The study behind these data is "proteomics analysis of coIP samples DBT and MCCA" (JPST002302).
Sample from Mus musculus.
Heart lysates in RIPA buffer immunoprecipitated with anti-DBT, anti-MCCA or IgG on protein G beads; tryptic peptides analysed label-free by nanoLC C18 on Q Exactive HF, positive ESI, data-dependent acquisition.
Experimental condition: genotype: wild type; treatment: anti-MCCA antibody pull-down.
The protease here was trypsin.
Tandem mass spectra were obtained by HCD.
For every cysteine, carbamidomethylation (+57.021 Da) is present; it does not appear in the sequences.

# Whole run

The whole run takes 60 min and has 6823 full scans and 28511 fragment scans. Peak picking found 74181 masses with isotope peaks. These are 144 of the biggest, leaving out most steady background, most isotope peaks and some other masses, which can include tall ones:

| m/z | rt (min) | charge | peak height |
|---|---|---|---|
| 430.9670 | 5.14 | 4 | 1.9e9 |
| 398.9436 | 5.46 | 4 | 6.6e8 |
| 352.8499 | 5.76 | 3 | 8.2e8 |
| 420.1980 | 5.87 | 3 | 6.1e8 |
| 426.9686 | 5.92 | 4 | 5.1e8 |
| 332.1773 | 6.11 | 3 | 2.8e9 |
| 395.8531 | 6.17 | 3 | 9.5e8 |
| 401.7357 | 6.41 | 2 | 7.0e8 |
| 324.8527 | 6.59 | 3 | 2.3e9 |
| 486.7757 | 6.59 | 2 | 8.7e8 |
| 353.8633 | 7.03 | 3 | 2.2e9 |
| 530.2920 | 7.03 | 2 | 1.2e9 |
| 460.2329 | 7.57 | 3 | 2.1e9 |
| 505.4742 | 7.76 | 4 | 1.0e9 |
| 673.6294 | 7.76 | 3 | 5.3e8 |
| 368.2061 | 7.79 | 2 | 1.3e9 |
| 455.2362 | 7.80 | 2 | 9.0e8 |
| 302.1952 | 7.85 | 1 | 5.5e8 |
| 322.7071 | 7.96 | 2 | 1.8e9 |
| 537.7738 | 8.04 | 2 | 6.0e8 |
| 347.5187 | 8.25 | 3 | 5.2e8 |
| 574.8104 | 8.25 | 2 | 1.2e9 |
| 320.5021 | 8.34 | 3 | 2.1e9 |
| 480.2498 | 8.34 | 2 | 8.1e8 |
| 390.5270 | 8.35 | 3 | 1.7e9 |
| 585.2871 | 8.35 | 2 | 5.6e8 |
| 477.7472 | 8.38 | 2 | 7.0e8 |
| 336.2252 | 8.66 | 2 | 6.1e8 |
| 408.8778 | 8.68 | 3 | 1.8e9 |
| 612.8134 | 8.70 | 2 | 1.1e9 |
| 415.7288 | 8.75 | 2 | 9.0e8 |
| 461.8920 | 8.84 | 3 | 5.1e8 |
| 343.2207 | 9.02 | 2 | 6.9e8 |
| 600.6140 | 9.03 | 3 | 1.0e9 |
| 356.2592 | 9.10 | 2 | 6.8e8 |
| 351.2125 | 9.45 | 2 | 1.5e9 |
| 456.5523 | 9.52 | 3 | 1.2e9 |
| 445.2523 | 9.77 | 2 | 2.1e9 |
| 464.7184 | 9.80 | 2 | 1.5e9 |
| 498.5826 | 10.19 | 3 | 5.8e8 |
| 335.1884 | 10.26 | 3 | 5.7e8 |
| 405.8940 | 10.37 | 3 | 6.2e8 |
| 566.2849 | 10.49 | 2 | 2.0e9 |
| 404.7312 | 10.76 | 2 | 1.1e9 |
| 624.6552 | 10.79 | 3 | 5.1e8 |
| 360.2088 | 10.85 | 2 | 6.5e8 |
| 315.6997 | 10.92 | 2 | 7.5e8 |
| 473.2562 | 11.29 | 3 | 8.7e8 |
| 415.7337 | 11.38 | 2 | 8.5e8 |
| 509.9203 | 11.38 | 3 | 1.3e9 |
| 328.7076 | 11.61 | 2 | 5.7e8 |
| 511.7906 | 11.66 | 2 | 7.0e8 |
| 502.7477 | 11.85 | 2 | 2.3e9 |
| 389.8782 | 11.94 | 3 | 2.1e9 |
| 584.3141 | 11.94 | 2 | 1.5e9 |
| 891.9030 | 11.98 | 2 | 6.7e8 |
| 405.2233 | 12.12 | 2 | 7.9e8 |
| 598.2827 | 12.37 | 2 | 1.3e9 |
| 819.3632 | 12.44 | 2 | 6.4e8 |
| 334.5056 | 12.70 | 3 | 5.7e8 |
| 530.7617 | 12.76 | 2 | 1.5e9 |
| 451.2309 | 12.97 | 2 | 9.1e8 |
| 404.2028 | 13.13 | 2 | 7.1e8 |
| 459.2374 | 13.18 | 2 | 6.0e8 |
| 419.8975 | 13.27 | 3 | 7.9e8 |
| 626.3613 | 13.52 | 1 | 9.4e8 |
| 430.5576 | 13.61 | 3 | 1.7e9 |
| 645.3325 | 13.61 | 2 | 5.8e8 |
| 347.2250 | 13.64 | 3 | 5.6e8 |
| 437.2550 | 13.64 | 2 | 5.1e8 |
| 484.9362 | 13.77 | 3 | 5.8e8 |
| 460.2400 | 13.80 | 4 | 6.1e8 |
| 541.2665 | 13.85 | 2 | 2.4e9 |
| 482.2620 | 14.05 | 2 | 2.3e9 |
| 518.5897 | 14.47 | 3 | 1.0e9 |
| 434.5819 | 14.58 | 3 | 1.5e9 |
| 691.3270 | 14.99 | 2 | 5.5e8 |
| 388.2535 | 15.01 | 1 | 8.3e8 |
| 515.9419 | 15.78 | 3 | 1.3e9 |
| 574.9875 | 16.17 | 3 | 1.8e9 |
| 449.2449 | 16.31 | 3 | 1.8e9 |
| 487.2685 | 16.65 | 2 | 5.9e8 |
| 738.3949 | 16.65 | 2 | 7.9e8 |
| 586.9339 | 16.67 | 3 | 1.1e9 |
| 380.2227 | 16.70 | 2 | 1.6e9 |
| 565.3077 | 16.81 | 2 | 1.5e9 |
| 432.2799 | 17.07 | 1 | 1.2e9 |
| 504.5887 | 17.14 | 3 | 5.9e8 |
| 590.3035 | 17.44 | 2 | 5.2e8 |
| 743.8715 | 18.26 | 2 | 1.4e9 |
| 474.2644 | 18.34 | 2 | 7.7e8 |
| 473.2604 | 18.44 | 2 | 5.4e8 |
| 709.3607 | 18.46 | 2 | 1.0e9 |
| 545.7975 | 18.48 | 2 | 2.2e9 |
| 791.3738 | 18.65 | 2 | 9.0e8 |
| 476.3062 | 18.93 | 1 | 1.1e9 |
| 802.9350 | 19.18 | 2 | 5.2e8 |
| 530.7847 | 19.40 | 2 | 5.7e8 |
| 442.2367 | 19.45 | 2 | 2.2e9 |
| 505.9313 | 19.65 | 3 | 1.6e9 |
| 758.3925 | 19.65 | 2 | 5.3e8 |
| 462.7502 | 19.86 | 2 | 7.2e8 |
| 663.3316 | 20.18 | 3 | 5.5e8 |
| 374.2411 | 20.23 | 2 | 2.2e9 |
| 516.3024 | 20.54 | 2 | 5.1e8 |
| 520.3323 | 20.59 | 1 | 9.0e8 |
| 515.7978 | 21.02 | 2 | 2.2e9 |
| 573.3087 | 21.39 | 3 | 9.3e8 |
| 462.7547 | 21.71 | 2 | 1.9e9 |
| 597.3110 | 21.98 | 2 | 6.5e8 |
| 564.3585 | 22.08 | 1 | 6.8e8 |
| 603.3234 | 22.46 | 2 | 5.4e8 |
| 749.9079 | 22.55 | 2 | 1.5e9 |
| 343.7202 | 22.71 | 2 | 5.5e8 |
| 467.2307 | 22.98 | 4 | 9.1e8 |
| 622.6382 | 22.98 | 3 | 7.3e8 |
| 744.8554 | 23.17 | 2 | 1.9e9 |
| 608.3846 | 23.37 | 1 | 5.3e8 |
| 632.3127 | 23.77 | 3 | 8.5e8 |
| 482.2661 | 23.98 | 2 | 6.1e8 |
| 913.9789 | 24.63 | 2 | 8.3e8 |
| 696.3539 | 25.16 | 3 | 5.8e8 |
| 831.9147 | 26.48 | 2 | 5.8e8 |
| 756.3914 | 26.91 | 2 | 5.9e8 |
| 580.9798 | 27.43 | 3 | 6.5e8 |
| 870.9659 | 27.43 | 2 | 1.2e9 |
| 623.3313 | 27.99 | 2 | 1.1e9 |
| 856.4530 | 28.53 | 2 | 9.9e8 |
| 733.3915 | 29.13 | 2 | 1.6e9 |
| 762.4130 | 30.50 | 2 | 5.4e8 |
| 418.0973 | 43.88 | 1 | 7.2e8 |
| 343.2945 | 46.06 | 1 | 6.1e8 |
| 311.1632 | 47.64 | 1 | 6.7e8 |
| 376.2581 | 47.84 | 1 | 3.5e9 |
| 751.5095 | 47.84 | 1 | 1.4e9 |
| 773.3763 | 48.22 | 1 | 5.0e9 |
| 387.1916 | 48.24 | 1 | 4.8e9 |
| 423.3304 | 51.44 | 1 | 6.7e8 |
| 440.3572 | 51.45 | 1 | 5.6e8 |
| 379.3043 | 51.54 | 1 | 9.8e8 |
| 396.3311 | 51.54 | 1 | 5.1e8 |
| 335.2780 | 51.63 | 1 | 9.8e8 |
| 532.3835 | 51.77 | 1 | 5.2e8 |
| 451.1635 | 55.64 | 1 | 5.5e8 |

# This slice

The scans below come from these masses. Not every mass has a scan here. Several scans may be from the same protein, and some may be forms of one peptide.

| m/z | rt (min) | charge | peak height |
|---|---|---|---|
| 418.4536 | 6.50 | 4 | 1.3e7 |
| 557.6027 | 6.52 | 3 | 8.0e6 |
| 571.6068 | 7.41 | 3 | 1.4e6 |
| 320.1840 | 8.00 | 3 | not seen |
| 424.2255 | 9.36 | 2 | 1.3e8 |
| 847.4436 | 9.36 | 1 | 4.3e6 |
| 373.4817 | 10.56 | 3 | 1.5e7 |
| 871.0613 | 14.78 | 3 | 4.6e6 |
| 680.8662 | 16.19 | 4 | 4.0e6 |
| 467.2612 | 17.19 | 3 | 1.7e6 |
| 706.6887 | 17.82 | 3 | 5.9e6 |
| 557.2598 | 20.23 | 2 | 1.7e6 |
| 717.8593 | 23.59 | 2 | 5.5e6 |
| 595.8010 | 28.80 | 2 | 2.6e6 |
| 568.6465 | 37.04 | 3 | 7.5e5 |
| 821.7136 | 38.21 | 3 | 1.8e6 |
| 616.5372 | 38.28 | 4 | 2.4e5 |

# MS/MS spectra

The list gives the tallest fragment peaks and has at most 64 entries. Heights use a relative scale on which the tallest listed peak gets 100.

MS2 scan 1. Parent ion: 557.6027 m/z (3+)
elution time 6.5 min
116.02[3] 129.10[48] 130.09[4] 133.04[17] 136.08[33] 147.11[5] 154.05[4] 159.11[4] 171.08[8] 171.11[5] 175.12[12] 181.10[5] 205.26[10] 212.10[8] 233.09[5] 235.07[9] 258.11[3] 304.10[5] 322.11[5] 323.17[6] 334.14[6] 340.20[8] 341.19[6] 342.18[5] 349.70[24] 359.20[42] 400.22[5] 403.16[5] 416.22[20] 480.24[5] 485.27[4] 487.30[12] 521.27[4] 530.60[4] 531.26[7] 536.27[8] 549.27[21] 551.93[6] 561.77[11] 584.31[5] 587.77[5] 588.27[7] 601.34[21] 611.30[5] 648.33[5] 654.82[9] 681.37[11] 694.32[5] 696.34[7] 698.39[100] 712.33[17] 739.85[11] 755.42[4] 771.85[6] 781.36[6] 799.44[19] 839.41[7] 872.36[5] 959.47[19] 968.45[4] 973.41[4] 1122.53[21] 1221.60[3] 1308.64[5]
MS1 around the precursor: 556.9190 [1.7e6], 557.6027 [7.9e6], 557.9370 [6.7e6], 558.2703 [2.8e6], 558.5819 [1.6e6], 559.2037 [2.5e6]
Fragment ions: 175.12 [y1], 359.20 [y3], 487.30 [y4], 601.34 [y5], 698.39 [y6], 349.70 [y6^2], 799.44 [y7], 400.22 [y7^2], 959.47 [y8], 480.24 [y8^2], 1122.53 [y9], 561.77 [y9^2], 1221.60 [y10], 611.30 [y10^2], 1308.64 [y11], 654.82 [y11^2], 771.85 [y13^2], 549.27 [b5], 712.33 [b6], 872.36 [b7], 973.41 [b8], 342.18 [y3-17], 584.31 [y5-17], 681.37 [y6-17], 341.19 [y6-17^2], 739.85 [y13-64^2], 485.27 [b5-64], 531.26 [b5-18], 648.33 [b6-64], 694.32 [b6-18], 521.27 [a5], 536.27 [p-64^3], 551.93 [p-17^3], 212.10 [int PN], 235.07 [int SM(ox)], 304.10 [int SM(ox)S-18], 322.11 [int SM(ox)S], 334.14 [int M(ox)SV], 340.20 [int PNK], 133.04 [immonium C(cam)], 136.08 [immonium Y]
Peptide: KSM(ox)SVYCTPNKPSR [firm, 99%]
Protein: Sarcoplasmic/endoplasmic reticulum calcium ATPase 2 (Atp2a2, O55143)

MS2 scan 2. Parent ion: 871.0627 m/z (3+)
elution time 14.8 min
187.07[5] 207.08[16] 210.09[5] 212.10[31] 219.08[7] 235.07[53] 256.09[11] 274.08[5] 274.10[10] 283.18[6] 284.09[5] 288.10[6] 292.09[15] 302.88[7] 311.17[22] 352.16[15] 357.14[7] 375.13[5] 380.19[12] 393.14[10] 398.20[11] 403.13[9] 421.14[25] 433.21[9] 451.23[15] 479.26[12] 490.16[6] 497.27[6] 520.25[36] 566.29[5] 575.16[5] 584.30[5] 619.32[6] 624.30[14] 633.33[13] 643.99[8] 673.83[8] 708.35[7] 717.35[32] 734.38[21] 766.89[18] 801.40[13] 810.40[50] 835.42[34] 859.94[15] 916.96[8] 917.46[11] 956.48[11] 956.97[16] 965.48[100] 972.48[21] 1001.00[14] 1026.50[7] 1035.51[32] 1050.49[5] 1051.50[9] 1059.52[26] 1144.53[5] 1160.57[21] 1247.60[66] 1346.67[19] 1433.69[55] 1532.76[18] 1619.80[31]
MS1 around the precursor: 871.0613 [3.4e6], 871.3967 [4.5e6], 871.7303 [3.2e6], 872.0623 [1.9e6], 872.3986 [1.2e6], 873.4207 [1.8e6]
Fragment ions: 584.30 [y5], 1059.52 [y10], 1247.60 [y12], 624.30 [y12^2], 566.29 [y5-18]
Peptide: NQDHSPSSEPSTPTSPSPGHPNTPK(fo) [speculative, 30%]
Protein: LINE-1 retrotransposable element ORF1 protein (C6EQK4), if the peptide is right

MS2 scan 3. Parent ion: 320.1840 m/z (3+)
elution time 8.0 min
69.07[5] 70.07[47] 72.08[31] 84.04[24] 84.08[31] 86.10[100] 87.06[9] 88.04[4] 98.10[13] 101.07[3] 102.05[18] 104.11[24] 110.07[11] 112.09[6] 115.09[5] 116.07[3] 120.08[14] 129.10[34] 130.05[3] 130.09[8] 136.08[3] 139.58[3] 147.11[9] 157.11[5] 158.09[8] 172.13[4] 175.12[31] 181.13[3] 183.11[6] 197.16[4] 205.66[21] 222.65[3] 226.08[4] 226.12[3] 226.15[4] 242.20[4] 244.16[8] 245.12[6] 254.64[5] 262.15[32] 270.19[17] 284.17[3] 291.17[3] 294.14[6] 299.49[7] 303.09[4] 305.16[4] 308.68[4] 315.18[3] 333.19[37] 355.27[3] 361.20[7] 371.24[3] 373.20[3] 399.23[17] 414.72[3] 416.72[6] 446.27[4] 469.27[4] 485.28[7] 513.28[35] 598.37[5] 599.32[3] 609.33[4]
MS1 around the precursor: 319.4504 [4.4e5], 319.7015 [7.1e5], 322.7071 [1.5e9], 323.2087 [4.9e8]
Fragment ions: 175.12 [y1], 262.15 [y2], 333.19 [y3], 446.27 [y4], 270.19 [b2], 399.23 [b3], 513.28 [b4], 157.11 [y1-18], 158.09 [y1-17], 245.12 [y2-17], 315.18 [y3-18], 609.33 [b5-17], 242.20 [a2], 371.24 [a3], 485.28 [a4], 84.04 [immonium E-18], 86.10 [immonium L/I], 87.06 [immonium N], 102.05 [immonium E], 112.09 [immonium R-17]
Peptide: RLENLASR [good, 90%]
Protein: Unconventional myosin-XVIIIa (Myo18a, Q9JMH9)

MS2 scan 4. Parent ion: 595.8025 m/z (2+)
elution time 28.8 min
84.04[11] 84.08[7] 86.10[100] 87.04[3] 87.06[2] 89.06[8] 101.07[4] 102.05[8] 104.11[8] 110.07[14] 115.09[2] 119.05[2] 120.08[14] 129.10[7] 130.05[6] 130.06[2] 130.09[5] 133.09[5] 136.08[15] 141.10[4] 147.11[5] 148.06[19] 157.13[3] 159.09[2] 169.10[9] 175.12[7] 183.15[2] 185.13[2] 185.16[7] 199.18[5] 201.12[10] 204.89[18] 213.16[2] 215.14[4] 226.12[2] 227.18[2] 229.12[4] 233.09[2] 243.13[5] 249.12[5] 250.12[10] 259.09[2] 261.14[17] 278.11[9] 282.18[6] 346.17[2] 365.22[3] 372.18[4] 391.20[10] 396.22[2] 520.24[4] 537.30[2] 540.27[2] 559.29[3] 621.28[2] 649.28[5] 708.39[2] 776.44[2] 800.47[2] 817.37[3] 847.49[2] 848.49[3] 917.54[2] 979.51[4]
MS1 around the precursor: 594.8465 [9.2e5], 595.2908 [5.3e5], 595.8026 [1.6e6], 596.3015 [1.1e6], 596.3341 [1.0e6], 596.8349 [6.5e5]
Fragment ions: 148.06 [y1], 261.14 [y2], 278.11 [b2], 391.20 [b3], 520.24 [b4], 649.28 [b5], 817.37 [b7], 130.05 [y1-18], 243.13 [y2-18], 87.06 [a1], 250.12 [a2], 621.28 [a5], 141.10 [int PA-28], 157.13 [int AI-28], 169.10 [int PA], 185.13 [int AI], 199.18 [int IL-28], 227.18 [int IL], 259.09 [int EQ(deam)], 282.18 [int PAI], 372.18 [int LEQ(deam)], 84.04 [immonium E-18], 86.10 [immonium L/I], 102.05 [immonium E], 136.08 [immonium Y]
Peptide: NYLEQ(deam)PAILE [firm, 98%]
Protein: a variant or close relative of Sarcoplasmic/endoplasmic reticulum calcium ATPase 2 (Atp2a2, O55143)

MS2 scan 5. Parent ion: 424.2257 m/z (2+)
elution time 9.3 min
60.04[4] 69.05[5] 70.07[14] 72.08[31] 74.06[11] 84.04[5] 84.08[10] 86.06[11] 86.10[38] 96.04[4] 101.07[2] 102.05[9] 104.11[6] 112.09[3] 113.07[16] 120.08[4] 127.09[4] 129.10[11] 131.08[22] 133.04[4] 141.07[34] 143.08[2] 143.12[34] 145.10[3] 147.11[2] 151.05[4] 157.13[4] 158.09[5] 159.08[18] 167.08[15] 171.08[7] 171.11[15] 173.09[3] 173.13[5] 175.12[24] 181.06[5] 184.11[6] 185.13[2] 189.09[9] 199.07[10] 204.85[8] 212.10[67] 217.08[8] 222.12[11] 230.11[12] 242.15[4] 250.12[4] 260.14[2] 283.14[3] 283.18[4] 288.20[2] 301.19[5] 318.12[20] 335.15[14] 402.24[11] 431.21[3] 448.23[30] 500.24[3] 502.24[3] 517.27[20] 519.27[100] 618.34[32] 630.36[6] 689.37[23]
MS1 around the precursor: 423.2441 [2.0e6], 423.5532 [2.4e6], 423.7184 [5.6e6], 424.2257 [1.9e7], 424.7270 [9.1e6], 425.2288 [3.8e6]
Fragment ions: 175.12 [y1], 335.15 [y2], 448.23 [y3], 519.27 [y4], 260.14 [y4^2], 618.34 [y5], 689.37 [y6], 159.08 [b2], 230.11 [b3], 158.09 [y1-17], 318.12 [y2-17], 431.21 [y3-17], 502.24 [y4-17], 141.07 [b2-18], 212.10 [b3-18], 131.08 [a2], 143.12 [int AV-28], 145.10 [int TA-28], 157.13 [int AI-28], 171.11 [int AV], 173.09 [int TA], 185.13 [int AI], 242.15 [int AVA], 72.08 [immonium V], 74.06 [immonium T], 86.10 [immonium L/I], 112.09 [immonium R-17], 133.04 [immonium C(cam)]
Peptide: GTAVAICR [firm, 99%]
Protein: Sarcoplasmic/endoplasmic reticulum calcium ATPase 2 (Atp2a2, O55143) (or a close relative)

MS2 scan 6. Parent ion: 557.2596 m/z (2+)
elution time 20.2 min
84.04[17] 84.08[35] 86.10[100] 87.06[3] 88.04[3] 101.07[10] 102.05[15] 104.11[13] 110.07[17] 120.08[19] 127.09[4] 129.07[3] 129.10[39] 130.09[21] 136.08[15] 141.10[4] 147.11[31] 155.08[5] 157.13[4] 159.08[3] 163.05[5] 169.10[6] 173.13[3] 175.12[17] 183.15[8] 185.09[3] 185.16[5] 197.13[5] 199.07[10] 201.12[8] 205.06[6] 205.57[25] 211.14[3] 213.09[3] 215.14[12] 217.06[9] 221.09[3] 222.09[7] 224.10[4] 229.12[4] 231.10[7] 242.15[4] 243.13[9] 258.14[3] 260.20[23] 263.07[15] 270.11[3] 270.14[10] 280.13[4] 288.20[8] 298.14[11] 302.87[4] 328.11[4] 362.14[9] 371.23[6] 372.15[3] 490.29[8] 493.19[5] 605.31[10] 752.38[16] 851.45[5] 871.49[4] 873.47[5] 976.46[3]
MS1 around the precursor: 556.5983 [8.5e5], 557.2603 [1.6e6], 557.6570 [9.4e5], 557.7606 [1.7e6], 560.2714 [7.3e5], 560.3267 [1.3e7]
Fragment ions: 147.11 [y1], 260.20 [y2], 490.29 [y4], 605.31 [y5], 752.38 [y6], 851.45 [y7], 263.07 [b2], 362.14 [b3], 129.10 [y1-18], 130.09 [y1-17], 371.23 [y3-18], 199.07 [b2-64], 298.14 [b3-64], 493.19 [int FDTE], 84.04 [immonium E-18], 84.08 [immonium K-17], 86.10 [immonium L/I], 88.04 [immonium D], 102.05 [immonium E], 120.08 [immonium F]
Peptide: M(ox)N(deam)VFDTELK [firm, 99%]
Protein: Sarcoplasmic/endoplasmic reticulum calcium ATPase 2 (Atp2a2, O55143)

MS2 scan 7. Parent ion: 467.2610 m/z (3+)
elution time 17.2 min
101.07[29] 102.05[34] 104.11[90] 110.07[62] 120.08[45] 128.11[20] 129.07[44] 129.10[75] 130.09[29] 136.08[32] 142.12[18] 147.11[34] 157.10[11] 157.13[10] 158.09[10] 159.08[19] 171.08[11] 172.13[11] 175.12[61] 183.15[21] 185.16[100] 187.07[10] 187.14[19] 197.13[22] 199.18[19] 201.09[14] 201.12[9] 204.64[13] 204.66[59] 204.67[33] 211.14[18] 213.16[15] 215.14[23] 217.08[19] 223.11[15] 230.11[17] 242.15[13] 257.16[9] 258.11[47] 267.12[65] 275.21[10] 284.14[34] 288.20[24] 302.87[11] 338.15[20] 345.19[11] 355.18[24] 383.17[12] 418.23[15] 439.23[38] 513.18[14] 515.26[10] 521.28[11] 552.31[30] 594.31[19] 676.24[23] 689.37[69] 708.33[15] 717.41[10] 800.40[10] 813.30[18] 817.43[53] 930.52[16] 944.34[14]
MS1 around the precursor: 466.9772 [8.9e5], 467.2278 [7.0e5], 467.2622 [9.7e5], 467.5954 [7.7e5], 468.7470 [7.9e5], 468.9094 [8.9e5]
Fragment ions: 175.12 [y1], 439.23 [y3], 552.31 [y4], 689.37 [y5], 345.19 [y5^2], 817.43 [y6], 930.52 [y7], 594.31 [y10^2], 213.16 [b2], 158.09 [y1-17], 800.40 [y6-17], 521.28 [y8-18^2], 185.16 [a2], 258.11 [int GAE], 515.26 [int HITY], 101.07 [immonium Q], 102.05 [immonium E], 110.07 [immonium H], 136.08 [immonium Y]
Peptide: IVGAEIQHITYR [firm, 99%]
Protein: Peroxidasin homolog (Pxdn, Q3UQ28)

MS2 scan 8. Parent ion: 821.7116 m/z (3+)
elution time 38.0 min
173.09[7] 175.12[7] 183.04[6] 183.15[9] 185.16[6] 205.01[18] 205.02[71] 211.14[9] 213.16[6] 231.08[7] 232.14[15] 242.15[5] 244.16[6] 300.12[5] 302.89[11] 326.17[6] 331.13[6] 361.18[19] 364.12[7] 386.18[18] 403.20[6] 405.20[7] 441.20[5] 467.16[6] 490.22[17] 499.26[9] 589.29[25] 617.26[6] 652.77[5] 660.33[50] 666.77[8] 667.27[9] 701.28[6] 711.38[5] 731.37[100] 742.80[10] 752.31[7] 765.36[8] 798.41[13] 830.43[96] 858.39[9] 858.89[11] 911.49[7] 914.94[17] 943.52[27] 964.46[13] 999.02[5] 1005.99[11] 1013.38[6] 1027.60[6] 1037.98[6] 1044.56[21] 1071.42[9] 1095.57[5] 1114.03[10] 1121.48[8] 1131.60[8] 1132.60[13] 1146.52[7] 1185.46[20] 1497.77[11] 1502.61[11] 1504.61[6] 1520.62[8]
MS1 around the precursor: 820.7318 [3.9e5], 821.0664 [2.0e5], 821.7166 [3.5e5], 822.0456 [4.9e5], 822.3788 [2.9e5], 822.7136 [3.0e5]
Fragment ions: 175.12 [y1], 232.14 [y2], 361.18 [y3], 490.22 [y4], 589.29 [y5], 660.33 [y6], 731.37 [y7], 830.43 [y8], 943.52 [y9], 1044.56 [y10], 1131.60 [y11], 765.36 [y14^2], 858.39 [y16^2], 914.94 [y17^2], 964.46 [y18^2], 1037.98 [y19^2], 173.09 [b2], 1071.42 [b10], 1185.46 [b11], 1520.62 [b14], 1005.99 [y19-64^2], 617.26 [b6-18], 1502.61 [b14-18], 185.16 [int VL-28], 213.16 [int VL], 242.15 [int VAA], 364.12 [int SEM(ox)], 858.89 [y16^2 13C]
Peptide: TASEM(ox)VLADDNFSTIVAAVEEGR, carrying a sodium ion in place of a proton (+21.982 Da) at an undetermined site [good, 90%]
Protein: Sarcoplasmic/endoplasmic reticulum calcium ATPase 2 (Atp2a2, O55143) (or a close relative)

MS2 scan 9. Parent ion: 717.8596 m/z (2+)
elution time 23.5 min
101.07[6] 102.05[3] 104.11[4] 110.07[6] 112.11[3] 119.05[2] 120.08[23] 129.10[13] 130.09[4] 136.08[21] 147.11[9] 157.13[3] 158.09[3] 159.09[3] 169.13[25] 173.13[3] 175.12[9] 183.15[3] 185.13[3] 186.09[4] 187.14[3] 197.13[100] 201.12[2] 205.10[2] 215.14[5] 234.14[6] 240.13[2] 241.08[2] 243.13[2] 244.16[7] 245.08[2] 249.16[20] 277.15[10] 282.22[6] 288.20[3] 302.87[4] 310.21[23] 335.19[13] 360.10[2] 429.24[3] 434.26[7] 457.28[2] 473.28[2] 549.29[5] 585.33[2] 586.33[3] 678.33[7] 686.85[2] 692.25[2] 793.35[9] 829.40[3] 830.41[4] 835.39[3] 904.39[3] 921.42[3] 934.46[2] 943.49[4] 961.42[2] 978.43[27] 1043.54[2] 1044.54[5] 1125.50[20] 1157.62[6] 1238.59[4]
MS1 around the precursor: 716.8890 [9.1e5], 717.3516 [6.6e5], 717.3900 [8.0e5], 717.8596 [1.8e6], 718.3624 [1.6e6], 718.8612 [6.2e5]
Fragment ions: 147.11 [y1], 234.14 [y2], 335.19 [y3], 434.26 [y4], 549.29 [y5], 678.33 [y6], 793.35 [y7], 921.42 [y8], 978.43 [y9], 1125.50 [y10], 1238.59 [y11], 197.13 [b2], 310.21 [b3], 457.28 [b4], 129.10 [y1-18], 130.09 [y1-17], 904.39 [y8-17], 112.11 [a1], 169.13 [a2], 282.22 [a3], 158.09 [int GQ-28], 173.13 [int VT-28], 186.09 [int GQ], 201.12 [int VT], 205.10 [int FG], 245.08 [int DE], 360.10 [int DED], 101.07 [immonium Q], 102.05 [immonium E], 120.08 [immonium F]
Peptide: (+26)-IGIFGQDEDVTSK [good, 85%]
Protein: Sarcoplasmic/endoplasmic reticulum calcium ATPase 2 (Atp2a2, O55143)

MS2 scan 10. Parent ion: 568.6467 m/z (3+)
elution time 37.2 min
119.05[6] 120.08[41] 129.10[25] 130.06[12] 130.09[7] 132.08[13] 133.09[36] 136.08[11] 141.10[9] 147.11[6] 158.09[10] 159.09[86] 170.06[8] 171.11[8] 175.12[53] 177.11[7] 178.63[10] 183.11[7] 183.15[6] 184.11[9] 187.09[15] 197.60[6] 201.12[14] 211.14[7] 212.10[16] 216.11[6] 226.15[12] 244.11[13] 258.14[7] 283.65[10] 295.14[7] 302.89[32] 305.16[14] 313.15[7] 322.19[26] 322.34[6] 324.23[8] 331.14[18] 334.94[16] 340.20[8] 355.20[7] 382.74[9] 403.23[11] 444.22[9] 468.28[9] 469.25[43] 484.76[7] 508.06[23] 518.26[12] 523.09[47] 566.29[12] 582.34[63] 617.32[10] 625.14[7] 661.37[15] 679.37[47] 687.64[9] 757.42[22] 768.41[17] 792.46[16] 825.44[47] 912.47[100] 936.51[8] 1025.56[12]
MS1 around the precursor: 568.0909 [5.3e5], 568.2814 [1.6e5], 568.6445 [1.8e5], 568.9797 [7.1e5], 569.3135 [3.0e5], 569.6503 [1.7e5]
Fragment ions: 175.12 [y1], 322.19 [y2], 469.25 [y3], 582.34 [y4], 768.41 [y5], 825.44 [y6], 912.47 [y7], 1025.56 [y8], 212.10 [b2], 340.20 [b3], 566.29 [b5], 283.65 [b5^2], 679.37 [b6], 792.46 [b7], 936.51 [b9], 158.09 [y1-17], 305.16 [y2-17], 661.37 [b6-18], 184.11 [a2], 183.11 [int IS-18], 183.15 [int PL-28], 201.12 [int IS], 211.14 [int PL], 216.11 [int GW-28], 226.15 [int PK], 244.11 [int GW], 258.14 [int KE], 295.14 [int FF], 324.23 [int PLI], 331.14 [int SGW], 355.20 [int PKE], 444.22 [int ISGW], 468.28 [int KEPL], 120.08 [immonium F], 159.09 [immonium W]
Peptide: NPKEPLISGWLFFR [firm, 99%]
Protein: Sarcoplasmic/endoplasmic reticulum calcium ATPase 2 (Atp2a2, O55143)

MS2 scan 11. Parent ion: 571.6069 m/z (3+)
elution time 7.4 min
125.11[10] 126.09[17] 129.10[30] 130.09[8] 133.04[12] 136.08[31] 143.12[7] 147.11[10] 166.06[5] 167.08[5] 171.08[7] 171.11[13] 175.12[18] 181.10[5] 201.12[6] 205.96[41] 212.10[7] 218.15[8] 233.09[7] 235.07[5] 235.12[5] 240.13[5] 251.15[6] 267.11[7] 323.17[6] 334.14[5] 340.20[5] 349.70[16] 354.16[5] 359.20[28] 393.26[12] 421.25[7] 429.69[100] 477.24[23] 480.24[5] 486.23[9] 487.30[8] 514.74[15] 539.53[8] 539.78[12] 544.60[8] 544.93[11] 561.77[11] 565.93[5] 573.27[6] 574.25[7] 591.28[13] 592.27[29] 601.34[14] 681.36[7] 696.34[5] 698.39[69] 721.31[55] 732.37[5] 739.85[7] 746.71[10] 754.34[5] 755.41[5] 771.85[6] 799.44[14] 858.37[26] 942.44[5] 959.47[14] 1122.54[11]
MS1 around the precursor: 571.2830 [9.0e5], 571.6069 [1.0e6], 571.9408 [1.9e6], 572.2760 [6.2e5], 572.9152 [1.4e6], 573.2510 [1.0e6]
Against scan 1, this peptide measures about 42.01 Da heavier. The peaks in common include scan 1's y6, y6^2, y7, y8, y8^2, y9, y9^2 and y13^2. Moved by the same mass: scan 1's b5 to 591.28, b6 to 754.34.
Fragment ions: 175.12 [y1], 359.20 [y3], 487.30 [y4], 601.34 [y5], 698.39 [y6], 349.70 [y6^2], 799.44 [y7], 959.47 [y8], 480.24 [y8^2], 1122.54 [y9], 561.77 [y9^2], 771.85 [y13^2], 171.11 [b1], 591.28 [b5], 754.34 [b6], 681.36 [y6-17], 942.44 [y8-17], 739.85 [y13-64^2], 240.13 [b2-18], 573.27 [b5-18], 574.25 [b5-17], 143.12 [a1], 565.93 [p-17^3], 334.14 [int M(ox)SV], 340.20 [int PNK], 133.04 [immonium C(cam)], 136.08 [immonium Y]
Peptide: (ac)-KSM(ox)SVYCTPNKPSR [good, 90%]
Protein: Sarcoplasmic/endoplasmic reticulum calcium ATPase 2 (Atp2a2, O55143)

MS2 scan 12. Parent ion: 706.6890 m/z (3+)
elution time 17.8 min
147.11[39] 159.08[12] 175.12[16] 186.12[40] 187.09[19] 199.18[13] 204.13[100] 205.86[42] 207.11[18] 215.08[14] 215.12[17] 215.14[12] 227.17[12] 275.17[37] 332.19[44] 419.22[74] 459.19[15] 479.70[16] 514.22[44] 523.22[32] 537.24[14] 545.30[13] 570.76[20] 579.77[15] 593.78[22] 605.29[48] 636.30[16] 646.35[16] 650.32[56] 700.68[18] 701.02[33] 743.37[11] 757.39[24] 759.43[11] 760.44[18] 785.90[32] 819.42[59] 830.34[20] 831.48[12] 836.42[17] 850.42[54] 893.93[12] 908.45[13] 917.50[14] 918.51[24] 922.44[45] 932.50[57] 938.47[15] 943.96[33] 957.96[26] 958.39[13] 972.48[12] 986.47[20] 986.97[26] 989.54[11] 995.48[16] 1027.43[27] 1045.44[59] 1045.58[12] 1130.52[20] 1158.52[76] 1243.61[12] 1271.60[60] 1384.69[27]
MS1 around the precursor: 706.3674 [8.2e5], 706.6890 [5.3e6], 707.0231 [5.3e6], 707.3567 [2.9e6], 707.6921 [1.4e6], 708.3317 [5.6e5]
Fragment ions: none made
Peptide: unassigned

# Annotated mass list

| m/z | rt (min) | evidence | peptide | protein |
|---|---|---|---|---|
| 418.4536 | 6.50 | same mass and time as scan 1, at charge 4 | KSM(ox)SVYCTPNKPSR | Atp2a2 |
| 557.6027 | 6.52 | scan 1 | KSM(ox)SVYCTPNKPSR | Atp2a2 |
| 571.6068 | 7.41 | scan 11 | (ac)-KSM(ox)SVYCTPNKPSR | Atp2a2 |
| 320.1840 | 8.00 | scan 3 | RLENLASR | Myo18a |
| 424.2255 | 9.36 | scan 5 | GTAVAICR | Atp2a2 (or a close relative) |
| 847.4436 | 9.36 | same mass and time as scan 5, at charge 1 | GTAVAICR | Atp2a2 (or a close relative) |
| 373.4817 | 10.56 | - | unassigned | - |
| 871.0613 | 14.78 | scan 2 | NQDHSPSSEPSTPTSPSPGHPNTPK(fo) (only a guess) | LINE-1 retrotransposable element ORF1 protein (C6EQK4), if the peptide is right |
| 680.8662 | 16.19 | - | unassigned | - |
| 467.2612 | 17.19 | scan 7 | IVGAEIQHITYR | Pxdn |
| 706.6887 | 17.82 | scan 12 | unassigned | - |
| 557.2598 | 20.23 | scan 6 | M(ox)N(deam)VFDTELK | Atp2a2 |
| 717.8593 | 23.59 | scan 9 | (+26)-IGIFGQDEDVTSK | Atp2a2 |
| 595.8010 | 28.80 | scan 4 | NYLEQ(deam)PAILE | a variant or close relative of Atp2a2 |
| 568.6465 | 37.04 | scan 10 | NPKEPLISGWLFFR | Atp2a2 |
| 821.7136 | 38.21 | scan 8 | TASEM(ox)VLADDNFSTIVAAVEEGR and a sodium ion in place of a proton (+21.982 Da), position not fixed by the fragments | Atp2a2 (or a close relative) |
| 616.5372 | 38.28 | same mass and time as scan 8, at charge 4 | TASEM(ox)VLADDNFSTIVAAVEEGR plus a sodium ion in place of a proton (+21.982 Da), site not determined | Atp2a2 (or a close relative) |

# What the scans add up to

- Scans 1, 4, 5, 6, 8, 9, 10 and 11: 7 peptides of Sarcoplasmic/endoplasmic reticulum calcium ATPase 2 (Atp2a2, O55143) or of its close relatives.